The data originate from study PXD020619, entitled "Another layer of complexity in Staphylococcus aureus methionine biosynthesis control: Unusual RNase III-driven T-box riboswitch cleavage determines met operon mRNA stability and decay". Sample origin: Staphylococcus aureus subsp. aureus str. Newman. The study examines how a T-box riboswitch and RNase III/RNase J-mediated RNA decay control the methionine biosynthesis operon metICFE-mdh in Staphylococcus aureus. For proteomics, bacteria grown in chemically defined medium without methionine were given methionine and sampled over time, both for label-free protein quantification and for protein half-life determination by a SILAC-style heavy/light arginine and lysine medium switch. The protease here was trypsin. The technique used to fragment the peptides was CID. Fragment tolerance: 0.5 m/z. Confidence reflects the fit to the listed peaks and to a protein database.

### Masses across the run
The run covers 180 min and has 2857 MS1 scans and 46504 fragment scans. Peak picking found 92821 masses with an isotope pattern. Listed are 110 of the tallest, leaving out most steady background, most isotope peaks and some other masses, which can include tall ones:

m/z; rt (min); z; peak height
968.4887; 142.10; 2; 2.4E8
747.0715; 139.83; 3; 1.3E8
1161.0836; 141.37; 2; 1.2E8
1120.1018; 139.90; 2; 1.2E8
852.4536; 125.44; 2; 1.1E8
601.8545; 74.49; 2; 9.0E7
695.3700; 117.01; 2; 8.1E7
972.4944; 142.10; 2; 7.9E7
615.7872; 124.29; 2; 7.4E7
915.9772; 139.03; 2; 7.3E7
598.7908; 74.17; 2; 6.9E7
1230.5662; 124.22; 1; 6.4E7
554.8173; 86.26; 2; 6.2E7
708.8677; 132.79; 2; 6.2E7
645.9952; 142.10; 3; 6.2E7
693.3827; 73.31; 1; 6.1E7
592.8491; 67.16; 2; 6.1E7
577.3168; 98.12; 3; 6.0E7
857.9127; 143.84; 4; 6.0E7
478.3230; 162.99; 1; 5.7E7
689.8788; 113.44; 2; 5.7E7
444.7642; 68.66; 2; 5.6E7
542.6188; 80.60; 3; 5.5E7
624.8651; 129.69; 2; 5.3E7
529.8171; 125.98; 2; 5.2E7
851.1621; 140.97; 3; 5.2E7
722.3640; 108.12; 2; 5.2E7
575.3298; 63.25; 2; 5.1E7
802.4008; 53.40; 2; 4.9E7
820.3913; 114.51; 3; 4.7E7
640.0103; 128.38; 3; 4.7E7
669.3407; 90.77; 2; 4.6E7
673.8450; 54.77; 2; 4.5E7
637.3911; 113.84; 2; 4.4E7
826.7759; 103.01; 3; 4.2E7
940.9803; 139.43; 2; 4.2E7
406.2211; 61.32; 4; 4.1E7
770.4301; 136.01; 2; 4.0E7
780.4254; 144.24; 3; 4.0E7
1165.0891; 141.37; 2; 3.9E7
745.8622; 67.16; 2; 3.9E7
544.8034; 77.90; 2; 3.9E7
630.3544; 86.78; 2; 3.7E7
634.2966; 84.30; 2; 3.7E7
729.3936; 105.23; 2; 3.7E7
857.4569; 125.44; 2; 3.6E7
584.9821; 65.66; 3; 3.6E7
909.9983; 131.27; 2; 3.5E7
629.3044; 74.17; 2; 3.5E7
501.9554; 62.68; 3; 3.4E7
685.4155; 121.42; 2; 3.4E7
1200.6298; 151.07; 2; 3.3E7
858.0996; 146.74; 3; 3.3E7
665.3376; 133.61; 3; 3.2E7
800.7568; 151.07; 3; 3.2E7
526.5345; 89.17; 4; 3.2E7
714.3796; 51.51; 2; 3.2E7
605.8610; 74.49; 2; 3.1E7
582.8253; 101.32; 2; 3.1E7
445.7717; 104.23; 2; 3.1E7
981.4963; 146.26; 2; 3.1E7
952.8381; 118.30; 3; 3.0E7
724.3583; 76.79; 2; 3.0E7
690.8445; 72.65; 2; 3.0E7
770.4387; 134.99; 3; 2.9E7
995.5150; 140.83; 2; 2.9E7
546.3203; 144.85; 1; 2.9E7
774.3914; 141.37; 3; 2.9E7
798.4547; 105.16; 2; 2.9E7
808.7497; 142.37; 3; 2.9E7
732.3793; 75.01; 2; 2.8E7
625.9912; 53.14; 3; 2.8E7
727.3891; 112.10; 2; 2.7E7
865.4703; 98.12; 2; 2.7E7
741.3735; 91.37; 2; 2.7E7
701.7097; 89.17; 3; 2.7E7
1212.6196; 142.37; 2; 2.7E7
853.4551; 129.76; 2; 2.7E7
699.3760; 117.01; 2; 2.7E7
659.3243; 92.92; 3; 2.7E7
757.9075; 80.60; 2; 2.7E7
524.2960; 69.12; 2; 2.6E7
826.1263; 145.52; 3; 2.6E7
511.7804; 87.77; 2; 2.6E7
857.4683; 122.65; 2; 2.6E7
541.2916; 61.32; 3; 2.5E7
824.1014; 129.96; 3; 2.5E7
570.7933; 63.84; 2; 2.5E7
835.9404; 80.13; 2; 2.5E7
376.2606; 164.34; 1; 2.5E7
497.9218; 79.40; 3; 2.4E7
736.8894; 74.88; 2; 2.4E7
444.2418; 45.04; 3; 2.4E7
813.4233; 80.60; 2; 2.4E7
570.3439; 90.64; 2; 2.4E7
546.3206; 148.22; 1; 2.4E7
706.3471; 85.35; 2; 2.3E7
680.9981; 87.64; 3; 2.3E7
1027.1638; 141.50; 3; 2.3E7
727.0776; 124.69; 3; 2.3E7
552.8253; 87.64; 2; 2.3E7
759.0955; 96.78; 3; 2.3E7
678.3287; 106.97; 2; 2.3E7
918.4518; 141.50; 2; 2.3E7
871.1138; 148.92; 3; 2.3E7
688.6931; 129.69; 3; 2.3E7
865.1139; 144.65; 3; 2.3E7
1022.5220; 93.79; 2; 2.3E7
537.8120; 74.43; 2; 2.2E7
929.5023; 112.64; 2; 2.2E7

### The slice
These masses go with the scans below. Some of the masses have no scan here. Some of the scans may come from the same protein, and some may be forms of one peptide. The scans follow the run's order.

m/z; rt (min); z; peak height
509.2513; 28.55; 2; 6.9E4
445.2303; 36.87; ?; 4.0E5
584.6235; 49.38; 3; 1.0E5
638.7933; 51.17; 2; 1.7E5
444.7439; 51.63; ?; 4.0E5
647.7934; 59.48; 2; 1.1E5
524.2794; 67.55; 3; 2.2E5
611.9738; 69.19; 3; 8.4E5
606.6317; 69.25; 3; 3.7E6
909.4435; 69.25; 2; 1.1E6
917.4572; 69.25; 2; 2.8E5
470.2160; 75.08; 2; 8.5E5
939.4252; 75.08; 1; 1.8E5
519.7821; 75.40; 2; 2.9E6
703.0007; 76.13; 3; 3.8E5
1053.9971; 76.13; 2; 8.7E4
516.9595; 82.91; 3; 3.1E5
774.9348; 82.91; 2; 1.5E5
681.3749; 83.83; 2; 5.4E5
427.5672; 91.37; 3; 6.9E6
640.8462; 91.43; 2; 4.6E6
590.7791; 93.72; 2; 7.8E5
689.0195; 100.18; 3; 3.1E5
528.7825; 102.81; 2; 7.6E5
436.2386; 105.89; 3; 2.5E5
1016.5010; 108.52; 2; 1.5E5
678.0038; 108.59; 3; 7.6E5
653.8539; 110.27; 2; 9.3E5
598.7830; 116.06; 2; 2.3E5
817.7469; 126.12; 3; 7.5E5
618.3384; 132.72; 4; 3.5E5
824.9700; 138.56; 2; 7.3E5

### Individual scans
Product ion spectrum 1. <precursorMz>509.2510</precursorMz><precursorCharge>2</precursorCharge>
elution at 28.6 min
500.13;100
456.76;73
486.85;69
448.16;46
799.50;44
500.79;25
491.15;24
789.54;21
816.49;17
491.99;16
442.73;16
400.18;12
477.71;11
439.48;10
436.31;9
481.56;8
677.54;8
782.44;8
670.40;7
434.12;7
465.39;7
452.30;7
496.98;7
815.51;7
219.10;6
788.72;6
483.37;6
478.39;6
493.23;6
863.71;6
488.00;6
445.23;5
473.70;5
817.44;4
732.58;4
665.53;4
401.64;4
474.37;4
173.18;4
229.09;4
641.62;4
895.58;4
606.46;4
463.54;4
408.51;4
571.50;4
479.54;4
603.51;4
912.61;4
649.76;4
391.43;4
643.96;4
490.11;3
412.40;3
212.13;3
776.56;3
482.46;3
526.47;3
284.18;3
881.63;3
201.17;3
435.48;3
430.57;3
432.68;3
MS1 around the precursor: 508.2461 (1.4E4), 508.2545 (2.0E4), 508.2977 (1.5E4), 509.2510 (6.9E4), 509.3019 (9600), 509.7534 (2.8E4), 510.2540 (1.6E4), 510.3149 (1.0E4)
Fragment ions:
219.10 → y2+
603.51 → y5+
732.58 → y6+
789.54 → y7+
229.09 → b2+
571.50 → b5+
670.40 → b6+
799.50 → b7+
400.18 → b7++
912.61 → b8+
456.76 → b8++
212.13 → b2-NH3+
782.44 → b7-NH3+
895.58 → b8-NH3+
500.13 → p-H2O++
Likeliest peptide: NNGERVEIS
Chance of being right: 0.99
Source protein: Serine-protein kinase RsbW (rsbW, A6QIR1)

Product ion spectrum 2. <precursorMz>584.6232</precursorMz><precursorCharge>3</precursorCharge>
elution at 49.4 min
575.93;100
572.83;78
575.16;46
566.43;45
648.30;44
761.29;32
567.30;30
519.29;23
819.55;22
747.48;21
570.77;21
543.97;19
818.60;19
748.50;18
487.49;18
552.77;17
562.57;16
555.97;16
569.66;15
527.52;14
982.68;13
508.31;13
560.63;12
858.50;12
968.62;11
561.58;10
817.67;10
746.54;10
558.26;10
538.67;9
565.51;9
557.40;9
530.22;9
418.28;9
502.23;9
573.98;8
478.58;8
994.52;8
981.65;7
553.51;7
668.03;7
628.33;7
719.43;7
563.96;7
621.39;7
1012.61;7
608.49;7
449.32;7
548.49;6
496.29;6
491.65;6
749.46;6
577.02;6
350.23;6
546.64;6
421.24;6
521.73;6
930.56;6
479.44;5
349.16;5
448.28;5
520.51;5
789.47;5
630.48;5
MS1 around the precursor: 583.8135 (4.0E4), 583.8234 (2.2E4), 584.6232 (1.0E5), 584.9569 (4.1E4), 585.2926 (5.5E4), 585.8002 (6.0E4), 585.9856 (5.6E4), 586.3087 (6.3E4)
Fragment ions:
418.28 → y3+
519.29 → y4+
648.30 → y5+
761.29 → y6+
496.29 → b8++
552.77 → b9++
668.03 → b11++
789.47 → b13++
487.49 → b8-H2O++
543.97 → b9-H2O++
502.23 → y8++ or y4-NH3+
Likeliest peptide: QKLDTYNQLETQDR
Chance of being right: 0.99
Source protein: Protein-arginine kinase (mcsB, A0A0H3KEK5)

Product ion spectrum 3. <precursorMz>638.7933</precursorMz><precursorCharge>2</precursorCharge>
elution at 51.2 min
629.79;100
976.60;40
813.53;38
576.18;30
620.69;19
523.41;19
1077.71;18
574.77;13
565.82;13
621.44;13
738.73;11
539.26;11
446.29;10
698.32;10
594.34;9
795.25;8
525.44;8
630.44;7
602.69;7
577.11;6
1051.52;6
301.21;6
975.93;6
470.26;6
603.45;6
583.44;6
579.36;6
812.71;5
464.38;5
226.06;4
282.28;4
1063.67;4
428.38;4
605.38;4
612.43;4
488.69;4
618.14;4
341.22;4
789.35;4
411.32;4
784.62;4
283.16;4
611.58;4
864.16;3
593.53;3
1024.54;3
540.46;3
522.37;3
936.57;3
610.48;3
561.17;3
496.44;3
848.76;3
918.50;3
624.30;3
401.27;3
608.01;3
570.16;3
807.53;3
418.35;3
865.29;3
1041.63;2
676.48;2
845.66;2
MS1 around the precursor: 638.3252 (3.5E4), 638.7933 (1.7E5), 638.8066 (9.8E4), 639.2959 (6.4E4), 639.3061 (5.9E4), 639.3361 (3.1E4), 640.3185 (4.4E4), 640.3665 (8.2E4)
Fragment ions:
341.22 → y3+
470.26 → y4+
583.44 → y5+
698.32 → y6+
813.53 → y7+
976.60 → y8+
1077.71 → y9+
539.26 → y9++
574.77 → y10++
301.21 → b4+
464.38 → b5+
579.36 → b6+
807.53 → b8+
936.57 → b9+
1051.52 → b10+
565.82 → y10-H2O++
594.34 → y11-H2O++
446.29 → b5-H2O+
676.48 → b7-H2O+
789.35 → b8-H2O+
918.50 → b9-H2O+
629.79 → p-H2O++
Likeliest peptide: AGATYDDIEDAK(+8.01)
Chance of being right: 0.99
Source protein: Serine-protein kinase RsbW (rsbW, A6QIR1)

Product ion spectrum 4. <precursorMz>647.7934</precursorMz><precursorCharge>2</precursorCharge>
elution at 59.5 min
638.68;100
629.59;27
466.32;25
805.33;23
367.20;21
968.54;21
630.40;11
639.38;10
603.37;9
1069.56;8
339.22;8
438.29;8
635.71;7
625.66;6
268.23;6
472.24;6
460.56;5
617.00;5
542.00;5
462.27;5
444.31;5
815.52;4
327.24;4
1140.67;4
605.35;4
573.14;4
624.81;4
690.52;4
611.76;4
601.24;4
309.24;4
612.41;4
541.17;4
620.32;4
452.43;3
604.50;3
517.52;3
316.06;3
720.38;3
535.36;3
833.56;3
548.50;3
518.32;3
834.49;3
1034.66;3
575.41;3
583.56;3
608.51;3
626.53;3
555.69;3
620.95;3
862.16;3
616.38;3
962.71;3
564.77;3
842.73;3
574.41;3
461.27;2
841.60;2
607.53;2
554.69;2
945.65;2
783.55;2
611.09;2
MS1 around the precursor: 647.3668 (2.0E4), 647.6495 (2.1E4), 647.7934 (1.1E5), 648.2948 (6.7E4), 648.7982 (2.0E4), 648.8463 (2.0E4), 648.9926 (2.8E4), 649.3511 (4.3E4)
Fragment ions:
575.41 → y5+
805.33 → y7+
968.54 → y8+
1069.56 → y9+
535.36 → y9++
1140.67 → y10+
327.24 → b4+
605.35 → b6+
720.38 → b7+
833.56 → b8+
444.31 → y4-H2O+
309.24 → b4-H2O+
472.24 → b5-H2O+
815.52 → b8-H2O+
638.68 → p-H2O++
Likeliest peptide: (+26.02)-AGATYDDIEDAK
Chance of being right: 0.75
Lower-ranked matches: other (0.25)
Source protein: Serine-protein kinase RsbW (rsbW, A6QIR1), if the peptide is right

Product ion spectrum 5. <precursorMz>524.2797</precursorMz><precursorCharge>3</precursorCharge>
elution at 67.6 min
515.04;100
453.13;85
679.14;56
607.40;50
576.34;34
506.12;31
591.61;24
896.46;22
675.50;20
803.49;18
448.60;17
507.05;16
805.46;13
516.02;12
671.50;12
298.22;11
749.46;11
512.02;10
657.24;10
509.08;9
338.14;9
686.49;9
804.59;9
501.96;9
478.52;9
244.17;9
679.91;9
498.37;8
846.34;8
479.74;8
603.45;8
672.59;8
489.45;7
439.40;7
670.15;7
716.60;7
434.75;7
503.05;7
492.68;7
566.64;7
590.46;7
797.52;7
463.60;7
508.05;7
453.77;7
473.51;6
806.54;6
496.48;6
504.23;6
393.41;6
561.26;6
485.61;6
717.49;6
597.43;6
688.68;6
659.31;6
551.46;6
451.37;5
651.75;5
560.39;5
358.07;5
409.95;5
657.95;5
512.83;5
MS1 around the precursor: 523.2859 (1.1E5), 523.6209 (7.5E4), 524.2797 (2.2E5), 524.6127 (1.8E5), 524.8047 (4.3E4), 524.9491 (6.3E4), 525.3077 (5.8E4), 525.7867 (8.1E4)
Fragment ions:
244.17 → y2+
576.34 → y5+
675.50 → y6+
338.14 → y6++
607.40 → y11++
671.50 → y12++
358.07 → b3+
797.52 → b7+
896.46 → b8+
498.37 → b9++
591.61 → b11-H2O++
Likeliest peptide: (+57.02)-DGQPVDKVVGFQPK
Chance of being right: 0.55
Lower-ranked matches: D(+57.02)GQPVDKVVGFQPK (0.05); other (0.40)
Source protein: Thioredoxin (trxA, P0A0K6), if the peptide is right

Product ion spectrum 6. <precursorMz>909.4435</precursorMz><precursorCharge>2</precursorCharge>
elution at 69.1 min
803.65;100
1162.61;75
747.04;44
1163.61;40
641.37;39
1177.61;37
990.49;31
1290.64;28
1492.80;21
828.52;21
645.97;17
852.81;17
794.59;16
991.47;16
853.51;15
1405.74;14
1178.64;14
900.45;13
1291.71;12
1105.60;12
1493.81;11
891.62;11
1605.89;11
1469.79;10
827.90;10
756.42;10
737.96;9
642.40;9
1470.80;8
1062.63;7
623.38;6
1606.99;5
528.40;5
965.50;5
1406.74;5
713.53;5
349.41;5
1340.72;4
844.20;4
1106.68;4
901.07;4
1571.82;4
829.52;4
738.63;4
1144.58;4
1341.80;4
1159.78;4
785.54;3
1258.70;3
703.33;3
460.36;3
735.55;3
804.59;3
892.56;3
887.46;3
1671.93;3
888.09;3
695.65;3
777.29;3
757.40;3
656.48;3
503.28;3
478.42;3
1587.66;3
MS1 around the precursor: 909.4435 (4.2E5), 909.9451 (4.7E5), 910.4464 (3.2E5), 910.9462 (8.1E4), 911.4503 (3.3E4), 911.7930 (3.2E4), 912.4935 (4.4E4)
Fragment ions:
349.41 → y3+
478.42 → y4+
641.37 → y5+
756.42 → y6+
990.49 → y8+
1105.60 → y9+
1162.61 → y10+
1290.64 → y11+
645.97 → y11++
1405.74 → y12+
703.33 → y12++
1492.80 → y13+
747.04 → y13++
1605.89 → y14+
803.65 → y14++
852.81 → y15++
528.40 → b5+
656.48 → b6+
713.53 → b7+
828.52 → b8+
1062.63 → b10+
1177.61 → b11+
1340.72 → b12+
1469.79 → b13+
1671.93 → b15+
460.36 → y4-H2O+
623.38 → y5-H2O+
1144.58 → y10-H2O+
737.96 → y13-H2O++
794.59 → y14-H2O++
695.65 → b7-H2O+
1159.78 → b11-H2O+
900.45 → p-H2O++
642.40 → y5+ isotope
757.40 → y6+ isotope
829.52 → b8+ isotope
991.47 → y8+ isotope
1106.68 → y9+ isotope
1163.61 → y10+ isotope
1178.64 → b11+ isotope
1291.71 → y11+ isotope
1341.80 → b12+ isotope
1406.74 → y12+ isotope
1470.80 → b13+ isotope
1493.81 → y13+ isotope
1606.99 → y14+ isotope
Likeliest peptide: IVISDKGDSFDYETTK
Chance of being right: 0.99
Source protein: Serine-protein kinase RsbW (rsbW, A6QIR1)

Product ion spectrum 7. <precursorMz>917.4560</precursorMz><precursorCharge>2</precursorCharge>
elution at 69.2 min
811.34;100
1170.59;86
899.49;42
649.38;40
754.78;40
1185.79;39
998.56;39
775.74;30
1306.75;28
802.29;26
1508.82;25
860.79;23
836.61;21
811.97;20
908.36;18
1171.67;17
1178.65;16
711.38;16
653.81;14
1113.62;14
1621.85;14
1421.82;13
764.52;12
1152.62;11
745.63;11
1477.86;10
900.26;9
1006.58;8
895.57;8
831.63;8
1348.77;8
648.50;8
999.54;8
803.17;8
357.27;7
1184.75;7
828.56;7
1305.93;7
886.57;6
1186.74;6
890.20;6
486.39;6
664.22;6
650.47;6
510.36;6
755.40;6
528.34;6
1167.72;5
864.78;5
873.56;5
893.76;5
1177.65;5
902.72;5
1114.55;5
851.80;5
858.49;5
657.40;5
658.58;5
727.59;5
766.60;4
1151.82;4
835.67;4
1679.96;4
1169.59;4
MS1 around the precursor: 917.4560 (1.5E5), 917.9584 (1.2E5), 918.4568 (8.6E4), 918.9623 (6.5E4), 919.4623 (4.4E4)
Compared with scan 6, the neutral mass is about 16.03 Da heavier. Recurring here: that scan's b5+. Moved by the same mass, divided by the ion's charge: scan 6's y11+ to 1306.75, y11++ to 653.81, y12+ to 1421.82, y12++ to 711.38, y13+ to 1508.82.
Fragment ions:
357.27 → y3+
486.39 → y4+
649.38 → y5+
764.52 → y6+
998.56 → y8+
1113.62 → y9+
1170.59 → y10+
1306.75 → y11+
653.81 → y11++
1421.82 → y12+
711.38 → y12++
1508.82 → y13+
754.78 → y13++
1621.85 → y14+
811.34 → y14++
528.34 → b5+
836.61 → b8+
1185.79 → b11+
1348.77 → b12+
1477.86 → b13+
1679.96 → b15+
1152.62 → y10-H2O+
510.36 → b5-H2O+
1167.72 → b11-H2O+
831.63 → b15-H2O++
895.57 → a9+
908.36 → p-H2O++
650.47 → y5+ isotope
999.54 → y8+ isotope
1114.55 → y9+ isotope
1171.67 → y10+ isotope
1186.74 → b11+ isotope
Likeliest peptide: IVISDK(+8.01)GDSFDYETTK(+8.01)
Chance of being right: 0.99
Source protein: Serine-protein kinase RsbW (rsbW, A6QIR1)

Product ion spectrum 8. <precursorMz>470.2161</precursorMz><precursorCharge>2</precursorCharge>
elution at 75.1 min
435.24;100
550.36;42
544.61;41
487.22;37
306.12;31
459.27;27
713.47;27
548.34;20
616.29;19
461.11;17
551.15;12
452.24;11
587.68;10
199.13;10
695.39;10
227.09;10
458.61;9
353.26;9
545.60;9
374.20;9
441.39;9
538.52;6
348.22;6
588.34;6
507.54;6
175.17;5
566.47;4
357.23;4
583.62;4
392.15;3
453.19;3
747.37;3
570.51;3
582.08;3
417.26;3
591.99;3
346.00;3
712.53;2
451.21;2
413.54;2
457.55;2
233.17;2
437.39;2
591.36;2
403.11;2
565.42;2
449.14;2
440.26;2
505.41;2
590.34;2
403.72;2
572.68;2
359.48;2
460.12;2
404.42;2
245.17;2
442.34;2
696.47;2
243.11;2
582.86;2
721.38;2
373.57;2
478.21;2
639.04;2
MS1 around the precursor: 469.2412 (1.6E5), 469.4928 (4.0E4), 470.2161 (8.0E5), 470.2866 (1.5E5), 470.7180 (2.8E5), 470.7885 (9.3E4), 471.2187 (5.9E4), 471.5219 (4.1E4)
Fragment ions:
175.17 → y1+
306.12 → y2+
435.24 → y3+
548.34 → y4+
695.39 → y5+
348.22 → y5++
392.15 → b3+
417.26 → y3-H2O+
227.09 → b2-H2O+
374.20 → b3-H2O+
487.22 → b4-H2O+
616.29 → b5-H2O+
747.37 → b6-H2O+
461.11 → p-H2O++
696.47 → y5+ isotope
Likeliest peptide: EDFIEMR
Chance of being right: 0.99
Source protein: Serine-protein kinase RsbW (rsbW, A6QIR1)

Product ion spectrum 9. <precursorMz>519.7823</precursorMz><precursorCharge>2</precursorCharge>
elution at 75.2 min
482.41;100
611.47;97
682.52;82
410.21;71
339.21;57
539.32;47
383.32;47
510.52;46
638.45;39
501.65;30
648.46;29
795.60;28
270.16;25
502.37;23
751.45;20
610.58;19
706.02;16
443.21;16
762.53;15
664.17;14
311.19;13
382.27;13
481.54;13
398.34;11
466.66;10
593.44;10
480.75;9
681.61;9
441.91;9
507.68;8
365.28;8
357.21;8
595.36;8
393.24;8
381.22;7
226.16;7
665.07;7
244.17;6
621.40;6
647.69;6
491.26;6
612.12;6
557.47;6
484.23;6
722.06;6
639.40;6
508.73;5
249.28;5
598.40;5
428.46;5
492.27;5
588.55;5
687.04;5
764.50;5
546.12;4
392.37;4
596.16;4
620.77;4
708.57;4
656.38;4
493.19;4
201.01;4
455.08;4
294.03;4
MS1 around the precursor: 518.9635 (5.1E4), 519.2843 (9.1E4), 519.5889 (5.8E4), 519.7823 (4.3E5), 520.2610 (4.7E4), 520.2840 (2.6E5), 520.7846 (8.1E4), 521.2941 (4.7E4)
Fragment ions:
270.16 → y2+
383.32 → y3+
482.41 → y4+
611.47 → y5+
682.52 → y6+
795.60 → y7+
398.34 → y7++
244.17 → b2+
357.21 → b3+
557.47 → b5+
656.38 → b6+
365.28 → y3-H2O+
593.44 → y5-H2O+
226.16 → b2-H2O+
339.21 → b3-H2O+
410.21 → b4-H2O+
539.32 → b5-H2O+
638.45 → b6-H2O+
751.45 → b7-H2O+
510.52 → p-H2O++
Likeliest peptide: ENLAEVLDK(+8.01)
Chance of being right: 0.99
Source protein: Thioredoxin (trxA, P0A0K6)

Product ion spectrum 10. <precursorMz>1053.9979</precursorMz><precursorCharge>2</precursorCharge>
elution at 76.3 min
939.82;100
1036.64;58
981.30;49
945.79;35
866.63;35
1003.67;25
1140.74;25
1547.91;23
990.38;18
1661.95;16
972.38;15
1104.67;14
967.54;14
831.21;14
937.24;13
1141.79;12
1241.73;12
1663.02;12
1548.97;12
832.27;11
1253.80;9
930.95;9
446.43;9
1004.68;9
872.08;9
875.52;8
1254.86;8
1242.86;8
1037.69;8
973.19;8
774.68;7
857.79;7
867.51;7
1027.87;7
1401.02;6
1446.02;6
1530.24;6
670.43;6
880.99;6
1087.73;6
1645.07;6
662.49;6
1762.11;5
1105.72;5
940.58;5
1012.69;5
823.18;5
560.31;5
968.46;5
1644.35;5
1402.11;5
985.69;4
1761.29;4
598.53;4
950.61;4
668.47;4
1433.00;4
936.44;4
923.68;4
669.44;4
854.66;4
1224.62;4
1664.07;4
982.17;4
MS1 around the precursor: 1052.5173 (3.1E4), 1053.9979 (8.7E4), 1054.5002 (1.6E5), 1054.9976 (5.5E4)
Fragment ions:
446.43 → y4+
662.49 → y6+
866.63 → y8+
1003.67 → y9+
1140.74 → y10+
1253.80 → y11+
1547.91 → y13+
774.68 → y13++
939.82 → y16++
560.31 → b5+
854.66 → b7+
967.54 → b8+
1104.67 → b9+
1241.73 → b10+
1661.95 → b14+
945.79 → b16++
981.30 → b17++
985.69 → y9-H2O+
950.61 → b8-NH3+
1087.73 → b9-NH3+
1224.62 → b10-NH3+
872.08 → b15-H2O++
867.51 → y8+ isotope
968.46 → b8+ isotope
1004.68 → y9+ isotope
1105.72 → b9+ isotope
1141.79 → y10+ isotope
1242.86 → b10+ isotope
1254.86 → y11+ isotope
1548.97 → y13+ isotope
Likeliest peptide: NDSKDFFLHHGFTDVEAK
Chance of being right: 0.99
Source protein: Uncharacterized N-acetyltransferase SAV1176 (SAV1176, Q931T2) (or a close relative)

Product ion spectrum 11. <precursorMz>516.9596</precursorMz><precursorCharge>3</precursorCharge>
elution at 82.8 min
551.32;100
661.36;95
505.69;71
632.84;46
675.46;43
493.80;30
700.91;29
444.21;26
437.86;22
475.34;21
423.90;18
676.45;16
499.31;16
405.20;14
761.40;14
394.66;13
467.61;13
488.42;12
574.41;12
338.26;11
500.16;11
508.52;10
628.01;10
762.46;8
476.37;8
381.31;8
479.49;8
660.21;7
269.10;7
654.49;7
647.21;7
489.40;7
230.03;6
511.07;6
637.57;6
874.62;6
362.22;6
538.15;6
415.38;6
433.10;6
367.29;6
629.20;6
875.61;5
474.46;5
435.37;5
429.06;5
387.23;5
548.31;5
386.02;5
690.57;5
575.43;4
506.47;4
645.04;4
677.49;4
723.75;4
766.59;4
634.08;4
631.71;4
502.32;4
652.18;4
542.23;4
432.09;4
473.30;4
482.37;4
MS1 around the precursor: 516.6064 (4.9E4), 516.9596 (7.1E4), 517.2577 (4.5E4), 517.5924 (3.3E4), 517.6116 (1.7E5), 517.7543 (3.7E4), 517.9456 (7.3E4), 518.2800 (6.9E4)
Fragment ions:
362.22 → y3+
475.34 → y4+
574.41 → y5+
675.46 → y6+
338.26 → y6++
394.66 → y7++
405.20 → b3+
761.40 → b6+
381.31 → b6++
874.62 → b7+
437.86 → b7++
488.42 → b8++
645.04 → b11++
628.01 → y11-H2O++
387.23 → b3-H2O+
502.32 → b4-H2O+
479.49 → b8-H2O++
476.37 → y4+ isotope
575.43 → y5+ isotope
676.45 → y6+ isotope
762.46 → b6+ isotope
Likeliest peptide: FEKDQLITVITNK
Chance of being right: 0.99
Source protein: DNA topoisomerase 4 subunit A (parC, P0C1U9)

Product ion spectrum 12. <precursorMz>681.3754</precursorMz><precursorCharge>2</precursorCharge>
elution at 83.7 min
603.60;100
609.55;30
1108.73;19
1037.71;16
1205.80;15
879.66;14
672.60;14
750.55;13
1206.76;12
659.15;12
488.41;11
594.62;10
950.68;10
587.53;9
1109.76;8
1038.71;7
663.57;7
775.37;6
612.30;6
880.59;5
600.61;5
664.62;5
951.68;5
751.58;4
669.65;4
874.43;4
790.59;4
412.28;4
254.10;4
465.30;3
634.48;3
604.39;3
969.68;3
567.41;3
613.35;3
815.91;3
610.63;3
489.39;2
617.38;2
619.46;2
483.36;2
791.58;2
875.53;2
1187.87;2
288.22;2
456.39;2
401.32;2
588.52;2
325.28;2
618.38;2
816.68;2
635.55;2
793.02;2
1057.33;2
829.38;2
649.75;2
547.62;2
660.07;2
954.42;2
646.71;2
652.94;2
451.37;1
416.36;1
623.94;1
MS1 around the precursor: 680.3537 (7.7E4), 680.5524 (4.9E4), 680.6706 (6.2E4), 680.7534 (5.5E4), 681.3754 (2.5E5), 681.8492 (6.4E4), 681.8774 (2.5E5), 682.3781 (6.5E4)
Fragment ions:
488.41 → y4+
587.53 → y5+
750.55 → y6+
879.66 → y7+
950.68 → y8+
1037.71 → y9+
1108.73 → y10+
1205.80 → y11+
603.60 → y11++
412.28 → b4+
612.30 → b6+
775.37 → b7+
874.43 → b8+
594.62 → y11-H2O++
465.30 → b5-H2O+
672.60 → p-H2O++
489.39 → y4+ isotope
588.52 → y5+ isotope
613.35 → b6+ isotope
751.58 → y6+ isotope
875.53 → b8+ isotope
880.59 → y7+ isotope
951.68 → y8+ isotope
1038.71 → y9+ isotope
1109.76 → y10+ isotope
1206.76 → y11+ isotope
Likeliest peptide: (+57.02)-VPASAEYVSLIR
Chance of being right: 0.85
Lower-ranked matches: other (0.15)
Source protein: Serine-protein kinase RsbW (rsbW, A6QIR1)

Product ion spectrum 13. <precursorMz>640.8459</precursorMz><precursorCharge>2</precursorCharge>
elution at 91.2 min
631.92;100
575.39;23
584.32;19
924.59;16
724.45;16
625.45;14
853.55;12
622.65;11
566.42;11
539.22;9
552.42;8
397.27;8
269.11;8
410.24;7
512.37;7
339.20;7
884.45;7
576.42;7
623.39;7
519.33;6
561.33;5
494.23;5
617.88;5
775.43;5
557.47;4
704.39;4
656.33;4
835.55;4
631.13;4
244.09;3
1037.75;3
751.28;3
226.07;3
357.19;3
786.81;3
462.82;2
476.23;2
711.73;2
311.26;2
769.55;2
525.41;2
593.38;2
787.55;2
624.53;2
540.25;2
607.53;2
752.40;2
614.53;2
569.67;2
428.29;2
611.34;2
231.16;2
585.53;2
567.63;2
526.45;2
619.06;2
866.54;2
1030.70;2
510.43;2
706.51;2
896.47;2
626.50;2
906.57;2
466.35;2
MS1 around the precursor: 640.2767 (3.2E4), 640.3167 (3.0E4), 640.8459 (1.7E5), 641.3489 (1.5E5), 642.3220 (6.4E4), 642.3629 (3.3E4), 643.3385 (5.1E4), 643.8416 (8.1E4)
Against scan 9, the neutral mass is about 242.13 Da heavier. Recurring here: scan 9's b2+, b3+ and b6+. Moved by the same mass: that scan's y2+ to 512.37 (y4+ here), y3+ to 625.45 (y5+ here), y4+ to 724.45 (y6+ here), y5+ to 853.55 (y7+ here), y6+ to 924.59 (y8+ here).
Fragment ions:
269.11 → y2+
397.27 → y3+
512.37 → y4+
625.45 → y5+
724.45 → y6+
853.55 → y7+
924.59 → y8+
462.82 → y8++
1037.75 → y9+
519.33 → y9++
244.09 → b2+
357.19 → b3+
428.29 → b4+
656.33 → b6+
769.55 → b7+
884.45 → b8+
575.39 → b10++
706.51 → y6-H2O+
835.55 → y7-H2O+
906.57 → y8-H2O+
226.07 → b2-H2O+
339.20 → b3-H2O+
410.24 → b4-H2O+
539.22 → b5-H2O+
566.42 → b10-H2O++
631.92 → p-H2O++
626.50 → y5+ isotope
Likeliest peptide: ENLAEVLDKHL
Chance of being right: 0.99
Source protein: Thioredoxin (trxA, P0A0K6)

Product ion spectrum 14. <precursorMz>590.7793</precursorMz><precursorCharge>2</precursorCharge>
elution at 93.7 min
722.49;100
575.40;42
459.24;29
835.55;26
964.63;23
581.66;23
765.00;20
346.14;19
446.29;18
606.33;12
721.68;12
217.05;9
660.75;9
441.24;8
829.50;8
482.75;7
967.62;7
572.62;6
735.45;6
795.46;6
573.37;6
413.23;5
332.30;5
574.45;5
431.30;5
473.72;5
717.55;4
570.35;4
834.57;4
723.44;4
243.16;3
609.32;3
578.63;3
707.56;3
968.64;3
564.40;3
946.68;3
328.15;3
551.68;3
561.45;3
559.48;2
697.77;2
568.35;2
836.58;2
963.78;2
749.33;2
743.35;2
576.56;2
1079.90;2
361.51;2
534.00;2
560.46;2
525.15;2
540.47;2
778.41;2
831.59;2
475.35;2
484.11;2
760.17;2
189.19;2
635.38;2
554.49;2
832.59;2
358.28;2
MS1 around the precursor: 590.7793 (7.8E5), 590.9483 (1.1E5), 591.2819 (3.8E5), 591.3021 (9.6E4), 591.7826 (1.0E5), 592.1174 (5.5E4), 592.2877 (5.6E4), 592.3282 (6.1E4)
Fragment ions:
332.30 → y2+
446.29 → y3+
575.40 → y4+
722.49 → y5+
835.55 → y6+
964.63 → y7+
217.05 → b2+
346.14 → b3+
459.24 → b4+
606.33 → b5+
735.45 → b6+
328.15 → b3-H2O+
441.24 → b4-H2O+
717.55 → b6-H2O+
189.19 → a2+
431.30 → a4+
581.66 → p-H2O++
576.56 → y4+ isotope
723.44 → y5+ isotope
836.58 → y6+ isotope
Likeliest peptide: TDELFENFR(+10.01)
Chance of being right: 0.99
Source protein: Uncharacterized N-acetyltransferase SAV1176 (SAV1176, Q931T2) (or a close relative)

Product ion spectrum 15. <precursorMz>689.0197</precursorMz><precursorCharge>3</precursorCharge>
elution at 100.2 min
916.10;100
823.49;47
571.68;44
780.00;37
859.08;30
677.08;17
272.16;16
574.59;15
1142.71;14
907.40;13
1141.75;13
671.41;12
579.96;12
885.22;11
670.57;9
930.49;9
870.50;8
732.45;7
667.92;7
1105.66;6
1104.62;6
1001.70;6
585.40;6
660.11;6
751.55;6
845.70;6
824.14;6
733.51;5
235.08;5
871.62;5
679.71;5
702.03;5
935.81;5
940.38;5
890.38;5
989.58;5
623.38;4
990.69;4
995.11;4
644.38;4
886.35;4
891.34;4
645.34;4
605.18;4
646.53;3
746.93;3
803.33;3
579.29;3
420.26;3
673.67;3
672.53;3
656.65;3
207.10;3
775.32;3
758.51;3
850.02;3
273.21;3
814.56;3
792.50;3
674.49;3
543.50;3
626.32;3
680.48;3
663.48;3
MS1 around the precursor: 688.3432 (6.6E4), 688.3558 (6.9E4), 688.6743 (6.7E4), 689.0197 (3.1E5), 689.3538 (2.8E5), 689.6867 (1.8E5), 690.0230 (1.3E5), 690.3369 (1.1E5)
Fragment ions:
579.96 → y11++
702.03 → y13++
751.55 → y14++
780.00 → y15++
823.49 → y16++
859.08 → y17++
916.10 → y18++
989.58 → y19++
235.08 → b2+
420.26 → b4+
663.48 → b7+
792.50 → b8+
907.40 → b9+
803.33 → b16++
1141.75 → y11-NH3+
775.32 → b8-NH3+
890.38 → b9-NH3+
207.10 → a2+
Likeliest peptide: SFNASGVEDIGLKDGDSLLK
Chance of being right: 0.99
Source protein: DNA topoisomerase 4 subunit A (parC, P0C1U9)

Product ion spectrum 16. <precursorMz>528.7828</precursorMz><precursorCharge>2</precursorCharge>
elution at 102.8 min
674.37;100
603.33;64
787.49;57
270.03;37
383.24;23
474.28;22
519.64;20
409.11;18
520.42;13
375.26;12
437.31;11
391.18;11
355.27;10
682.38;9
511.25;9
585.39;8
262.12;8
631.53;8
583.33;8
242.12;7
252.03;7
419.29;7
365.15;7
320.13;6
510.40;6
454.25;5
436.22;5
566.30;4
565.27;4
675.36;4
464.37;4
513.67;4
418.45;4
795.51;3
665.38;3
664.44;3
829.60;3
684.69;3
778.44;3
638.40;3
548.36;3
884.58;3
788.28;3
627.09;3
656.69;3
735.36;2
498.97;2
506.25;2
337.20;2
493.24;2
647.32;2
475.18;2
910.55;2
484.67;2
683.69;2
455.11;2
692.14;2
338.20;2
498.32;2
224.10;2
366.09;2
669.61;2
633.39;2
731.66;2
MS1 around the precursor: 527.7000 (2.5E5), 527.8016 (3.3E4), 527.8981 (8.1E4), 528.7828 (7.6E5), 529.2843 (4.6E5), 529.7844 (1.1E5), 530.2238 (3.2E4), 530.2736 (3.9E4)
Fragment ions:
262.12 → y2+
375.26 → y3+
474.28 → y4+
603.33 → y5+
674.37 → y6+
787.49 → y7+
270.03 → b2+
383.24 → b3+
454.25 → b4+
583.33 → b5+
682.38 → b6+
795.51 → b7+
910.55 → b8+
585.39 → y5-H2O+
884.58 → y8-NH3+
252.03 → b2-H2O+
365.15 → b3-H2O+
436.22 → b4-H2O+
437.31 → b4-NH3+
565.27 → b5-H2O+
566.30 → b5-NH3+
664.44 → b6-H2O+
665.38 → b6-NH3+
778.44 → b7-NH3+
242.12 → a2+
355.27 → a3+
519.64 → p-H2O++
455.11 → b4+ isotope
475.18 → y4+ isotope
675.36 → y6+ isotope
Likeliest peptide: (+26.02)-ENLAEVLDK
Chance of being right: 0.60
Lower-ranked matches: other (0.40)
Source protein: Thioredoxin (trxA, P0A0K6), if the peptide is right

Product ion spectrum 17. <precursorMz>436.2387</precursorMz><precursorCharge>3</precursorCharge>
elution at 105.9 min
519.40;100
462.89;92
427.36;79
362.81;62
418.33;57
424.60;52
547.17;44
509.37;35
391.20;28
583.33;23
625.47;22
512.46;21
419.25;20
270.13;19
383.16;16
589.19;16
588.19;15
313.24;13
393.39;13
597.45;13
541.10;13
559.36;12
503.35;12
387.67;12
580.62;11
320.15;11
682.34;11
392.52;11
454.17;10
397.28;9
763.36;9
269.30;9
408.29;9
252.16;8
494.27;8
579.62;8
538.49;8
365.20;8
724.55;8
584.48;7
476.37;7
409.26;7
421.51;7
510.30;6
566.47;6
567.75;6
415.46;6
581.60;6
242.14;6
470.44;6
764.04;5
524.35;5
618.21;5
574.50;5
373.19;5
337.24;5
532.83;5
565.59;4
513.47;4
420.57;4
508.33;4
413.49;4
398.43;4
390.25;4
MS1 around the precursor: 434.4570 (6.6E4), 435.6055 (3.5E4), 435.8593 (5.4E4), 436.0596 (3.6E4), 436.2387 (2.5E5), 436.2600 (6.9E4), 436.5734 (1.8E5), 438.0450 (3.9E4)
Relative to scan 13, the neutral mass is about 26.02 Da heavier. Recurring here: scan 13's y2+, y3+, y4+, y5+, y6+, y8++ and y9++. Moved by the same mass: that scan's b2+ to 270.13, b3+ to 383.16, b6+ to 682.34.
Fragment ions:
269.30 → y2+
397.28 → y3+
512.46 → y4+
625.47 → y5+
313.24 → y5++
724.55 → y6+
362.81 → y6++
427.36 → y7++
462.89 → y8++
519.40 → y9++
270.13 → b2+
383.16 → b3+
583.33 → b5+
682.34 → b6+
494.27 → y4-H2O+
365.20 → b3-H2O+
513.47 → y4+ isotope
584.48 → b5+ isotope
Likeliest peptide: (+26.02)-ENLAEVLDKHL
Chance of being right: 0.80
Lower-ranked matches: other (0.20)
Source protein: Thioredoxin (trxA, P0A0K6), if the peptide is right

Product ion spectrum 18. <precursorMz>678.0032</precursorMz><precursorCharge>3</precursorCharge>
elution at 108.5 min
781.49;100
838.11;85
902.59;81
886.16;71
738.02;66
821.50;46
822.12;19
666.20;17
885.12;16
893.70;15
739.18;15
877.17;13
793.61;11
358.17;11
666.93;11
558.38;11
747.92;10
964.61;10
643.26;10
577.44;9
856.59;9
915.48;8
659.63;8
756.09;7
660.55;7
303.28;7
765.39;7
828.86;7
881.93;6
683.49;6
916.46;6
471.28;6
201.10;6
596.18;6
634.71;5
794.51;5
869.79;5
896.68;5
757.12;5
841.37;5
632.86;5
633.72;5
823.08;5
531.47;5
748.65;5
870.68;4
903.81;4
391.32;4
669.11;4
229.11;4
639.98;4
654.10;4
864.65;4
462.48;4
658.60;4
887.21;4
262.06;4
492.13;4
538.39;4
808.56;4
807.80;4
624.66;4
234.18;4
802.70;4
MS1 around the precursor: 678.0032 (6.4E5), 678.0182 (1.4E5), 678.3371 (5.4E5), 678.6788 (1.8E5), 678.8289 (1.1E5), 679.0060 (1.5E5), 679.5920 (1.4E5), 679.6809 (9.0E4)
Fragment ions:
303.28 → y2+
531.47 → y4+
793.61 → y6+
632.86 → y10++
738.02 → y12++
781.49 → y13++
838.11 → y14++
902.59 → y15++
229.11 → b2+
358.17 → b3+
471.28 → b4+
558.38 → b5+
893.70 → y15-H2O++
856.59 → b15-H2O++
794.51 → y6+ isotope
Likeliest peptide: DLELSPINDKNDFLDQR
Chance of being right: 0.99
Source protein: Uncharacterized protein (NWMN_0925, A0A0H3K807)

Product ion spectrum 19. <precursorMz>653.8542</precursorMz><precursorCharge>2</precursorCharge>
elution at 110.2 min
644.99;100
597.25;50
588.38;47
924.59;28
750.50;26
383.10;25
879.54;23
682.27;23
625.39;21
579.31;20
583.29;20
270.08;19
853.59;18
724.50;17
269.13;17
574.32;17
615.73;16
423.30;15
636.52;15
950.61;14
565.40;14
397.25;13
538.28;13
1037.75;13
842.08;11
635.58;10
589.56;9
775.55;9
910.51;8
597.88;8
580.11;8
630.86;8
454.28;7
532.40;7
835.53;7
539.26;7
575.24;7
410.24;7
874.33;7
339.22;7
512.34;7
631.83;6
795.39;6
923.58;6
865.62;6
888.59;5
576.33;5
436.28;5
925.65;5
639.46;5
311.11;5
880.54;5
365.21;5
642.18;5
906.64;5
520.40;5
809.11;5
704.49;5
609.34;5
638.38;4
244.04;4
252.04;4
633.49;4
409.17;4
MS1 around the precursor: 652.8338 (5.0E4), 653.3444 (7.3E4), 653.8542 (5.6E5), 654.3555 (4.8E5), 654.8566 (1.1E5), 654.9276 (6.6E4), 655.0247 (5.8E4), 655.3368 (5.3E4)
Against scan 13, the neutral mass is about 26.02 Da heavier. Recurring here: scan 13's y2+, y3+, y4+, y5+, y6+, y7+, y8+ and y9+. Shifted by that mass: scan 13's b2+ to 270.08, b3+ to 383.10, b4+ to 454.28, b6+ to 682.27, b7+ to 795.39.
Fragment ions:
269.13 → y2+
397.25 → y3+
512.34 → y4+
625.39 → y5+
724.50 → y6+
853.59 → y7+
924.59 → y8+
1037.75 → y9+
270.08 → b2+
383.10 → b3+
454.28 → b4+
583.29 → b5+
682.27 → b6+
795.39 → b7+
910.51 → b8+
588.38 → b10++
835.53 → y7-H2O+
906.64 → y8-H2O+
252.04 → b2-H2O+
365.21 → b3-H2O+
436.28 → b4-H2O+
565.40 → b5-H2O+
644.99 → p-H2O++
925.65 → y8+ isotope
Likeliest peptide: (+26.02)-ENLAEVLDKHL
Chance of being right: 0.80
Lower-ranked matches: other (0.20)
Source protein: Thioredoxin (trxA, P0A0K6), if the peptide is right

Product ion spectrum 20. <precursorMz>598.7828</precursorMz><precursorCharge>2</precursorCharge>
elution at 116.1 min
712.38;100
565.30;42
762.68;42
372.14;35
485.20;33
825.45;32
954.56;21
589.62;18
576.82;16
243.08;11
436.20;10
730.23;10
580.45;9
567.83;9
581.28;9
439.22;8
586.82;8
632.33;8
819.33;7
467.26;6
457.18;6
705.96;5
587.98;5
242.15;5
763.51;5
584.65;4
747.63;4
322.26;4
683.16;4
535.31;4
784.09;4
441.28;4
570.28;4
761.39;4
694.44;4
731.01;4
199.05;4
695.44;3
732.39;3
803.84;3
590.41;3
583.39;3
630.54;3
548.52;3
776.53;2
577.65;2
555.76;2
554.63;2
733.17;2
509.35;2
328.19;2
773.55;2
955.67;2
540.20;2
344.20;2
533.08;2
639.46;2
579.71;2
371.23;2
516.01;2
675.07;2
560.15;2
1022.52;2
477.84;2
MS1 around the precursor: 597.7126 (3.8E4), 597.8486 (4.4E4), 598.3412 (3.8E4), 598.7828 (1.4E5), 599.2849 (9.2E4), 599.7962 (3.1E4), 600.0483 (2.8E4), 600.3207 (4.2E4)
Fragment ions:
322.26 → y2+
436.20 → y3+
565.30 → y4+
712.38 → y5+
825.45 → y6+
954.56 → y7+
535.31 → y8++
243.08 → b2+
372.14 → b3+
485.20 → b4+
632.33 → b5+
761.39 → b6+
1022.52 → b8+
694.44 → y5-H2O+
467.26 → b4-H2O+
344.20 → a3+
589.62 → p-H2O++
955.67 → y7+ isotope
Likeliest peptide: (+26.02)-TDELFENFR
Chance of being right: 0.85
Lower-ranked matches: other (0.15)
Source protein: Uncharacterized N-acetyltransferase SAV1176 (SAV1176, Q931T2) (or a close relative)

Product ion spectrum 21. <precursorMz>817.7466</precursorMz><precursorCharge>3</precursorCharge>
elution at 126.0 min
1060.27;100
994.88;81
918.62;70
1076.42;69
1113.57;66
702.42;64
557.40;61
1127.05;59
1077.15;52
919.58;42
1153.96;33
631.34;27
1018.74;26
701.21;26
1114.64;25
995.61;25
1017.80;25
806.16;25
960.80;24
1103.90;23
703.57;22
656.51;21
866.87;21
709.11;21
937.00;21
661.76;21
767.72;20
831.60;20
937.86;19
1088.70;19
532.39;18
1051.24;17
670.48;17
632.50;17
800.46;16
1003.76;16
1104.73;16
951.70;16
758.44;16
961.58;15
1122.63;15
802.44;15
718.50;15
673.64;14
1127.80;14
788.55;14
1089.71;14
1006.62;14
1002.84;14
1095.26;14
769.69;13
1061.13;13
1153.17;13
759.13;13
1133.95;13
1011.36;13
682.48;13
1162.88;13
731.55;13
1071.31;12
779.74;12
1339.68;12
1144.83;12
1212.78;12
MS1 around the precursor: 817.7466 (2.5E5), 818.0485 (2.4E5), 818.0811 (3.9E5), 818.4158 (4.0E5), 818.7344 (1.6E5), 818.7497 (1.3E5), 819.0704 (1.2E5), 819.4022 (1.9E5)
Fragment ions:
532.39 → y5+
631.34 → y6+
702.42 → y7+
831.60 → y8+
918.62 → y9+
1017.80 → y10+
1088.70 → y11+
701.21 → y14++
937.00 → y18++
994.88 → y19++
1076.42 → y20++
1127.05 → y21++
1122.63 → b11+
682.48 → b13++
767.72 → b15++
960.80 → b19++
1011.36 → b20++
1103.90 → b22++
758.44 → y15++ or b15-H2O++
1153.17 → b23++ or y22-H2O++
703.57 → y7+ isotope
919.58 → y9+ isotope
1089.71 → y11+ isotope
Likeliest peptide: AGATYDDIEDAKIAVSEAVTNAVK
Chance of being right: 0.99
Source protein: Serine-protein kinase RsbW (rsbW, A6QIR1)

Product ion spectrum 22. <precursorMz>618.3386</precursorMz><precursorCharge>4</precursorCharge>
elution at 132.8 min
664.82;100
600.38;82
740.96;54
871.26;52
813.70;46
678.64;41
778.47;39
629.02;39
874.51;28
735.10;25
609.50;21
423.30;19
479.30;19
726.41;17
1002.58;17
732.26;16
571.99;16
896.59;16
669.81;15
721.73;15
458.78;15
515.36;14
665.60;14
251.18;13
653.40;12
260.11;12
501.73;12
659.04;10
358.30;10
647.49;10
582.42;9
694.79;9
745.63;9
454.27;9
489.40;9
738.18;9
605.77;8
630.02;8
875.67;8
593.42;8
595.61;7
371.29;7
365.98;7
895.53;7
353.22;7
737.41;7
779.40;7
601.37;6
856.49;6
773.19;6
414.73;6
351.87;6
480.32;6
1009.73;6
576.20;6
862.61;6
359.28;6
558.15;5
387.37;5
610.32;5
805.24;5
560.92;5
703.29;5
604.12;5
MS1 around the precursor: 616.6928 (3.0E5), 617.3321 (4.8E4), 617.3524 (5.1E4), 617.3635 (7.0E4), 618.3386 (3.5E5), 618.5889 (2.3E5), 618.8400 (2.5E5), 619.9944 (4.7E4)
Fragment ions:
260.11 → y2+
745.63 → y6+
874.51 → y7+
1002.58 → y8+
721.73 → y12++
813.70 → y14++
871.26 → y15++
740.96 → y19+++
251.18 → b2+
479.30 → b4+
593.42 → b5+
423.30 → b7++
458.78 → b8++
515.36 → b9++
571.99 → b10++
629.02 → b11++
678.64 → b12++
735.10 → b13++
371.29 → y3-H2O+
856.49 → y7-H2O+
664.82 → y11++ or y17+++
480.32 → b4+ isotope
875.67 → y7+ isotope
Likeliest peptide: HILDNHDALLNVIKEELNEIK
Chance of being right: 0.99
Source protein: DNA topoisomerase 4 subunit A (parC, P0C1U9)

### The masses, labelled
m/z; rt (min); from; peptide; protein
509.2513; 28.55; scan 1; NNGERVEIS; rsbW
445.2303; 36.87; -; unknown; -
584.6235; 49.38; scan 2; QKLDTYNQLETQDR; mcsB
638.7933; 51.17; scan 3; AGATYDDIEDAK(+8.01); rsbW
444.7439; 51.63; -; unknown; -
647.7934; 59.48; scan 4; (+26.02)-AGATYDDIEDAK (uncertain); rsbW, if the peptide is right
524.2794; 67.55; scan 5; (+57.02)-DGQPVDKVVGFQPK (uncertain); trxA, if the peptide is right
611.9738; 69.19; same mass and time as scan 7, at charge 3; IVISDK(+8.01)GDSFDYETTK(+8.01); rsbW
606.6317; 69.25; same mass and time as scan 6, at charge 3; IVISDKGDSFDYETTK; rsbW
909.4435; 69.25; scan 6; IVISDKGDSFDYETTK; rsbW
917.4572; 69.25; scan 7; IVISDK(+8.01)GDSFDYETTK(+8.01); rsbW
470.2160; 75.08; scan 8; EDFIEMR; rsbW
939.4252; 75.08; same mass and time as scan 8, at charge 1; EDFIEMR; rsbW
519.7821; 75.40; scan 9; ENLAEVLDK(+8.01); trxA
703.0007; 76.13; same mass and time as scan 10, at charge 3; NDSKDFFLHHGFTDVEAK; SAV1176 (or a close relative)
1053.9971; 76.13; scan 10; NDSKDFFLHHGFTDVEAK; SAV1176 (or a close relative)
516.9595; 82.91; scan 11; FEKDQLITVITNK; parC
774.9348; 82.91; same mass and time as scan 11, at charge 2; FEKDQLITVITNK; parC
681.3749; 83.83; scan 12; (+57.02)-VPASAEYVSLIR; rsbW
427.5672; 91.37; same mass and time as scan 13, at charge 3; ENLAEVLDKHL; trxA
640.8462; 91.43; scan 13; ENLAEVLDKHL; trxA
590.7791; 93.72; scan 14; TDELFENFR(+10.01); SAV1176 (or a close relative)
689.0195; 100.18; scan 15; SFNASGVEDIGLKDGDSLLK; parC
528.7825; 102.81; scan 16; (+26.02)-ENLAEVLDK (uncertain); trxA, if the peptide is right
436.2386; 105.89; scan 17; (+26.02)-ENLAEVLDKHL (uncertain); trxA, if the peptide is right
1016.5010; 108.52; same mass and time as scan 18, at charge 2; DLELSPINDKNDFLDQR; Uncharacterized protein (A0A0H3K807)
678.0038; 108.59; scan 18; DLELSPINDKNDFLDQR; Uncharacterized protein (A0A0H3K807)
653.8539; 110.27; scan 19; (+26.02)-ENLAEVLDKHL (uncertain); trxA, if the peptide is right
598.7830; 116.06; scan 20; (+26.02)-TDELFENFR; SAV1176 (or a close relative)
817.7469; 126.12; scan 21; AGATYDDIEDAKIAVSEAVTNAVK; rsbW
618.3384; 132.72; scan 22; HILDNHDALLNVIKEELNEIK; parC
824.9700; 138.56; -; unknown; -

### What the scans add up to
- Scans 1, 3, 6, 7, 8, 12 and 21: 6 peptides of Serine-protein kinase RsbW (rsbW, A6QIR1). These scans cover residues 5-23, 33-56, 81-96 and 151-159 of its 159 residues. Scan 4 may belong here too.
- Scans 9 and 13: 2 peptides of Thioredoxin (trxA, P0A0K6). These scans cover residues 94-104 of its 104 residues. Scans 5, 16, 17 and 19 may belong here too.
- Scans 10, 14 and 20: 2 peptides of Uncharacterized N-acetyltransferase SAV1176 (SAV1176, Q931T2). These scans cover residues 13-21 and 117-134 of its 148 residues. Each could also come from a close relative.
- Scans 11, 15 and 22: 3 peptides of DNA topoisomerase 4 subunit A (parC, P0C1U9). These scans cover residues 452-472, 520-539 and 648-660 of its 800 residues.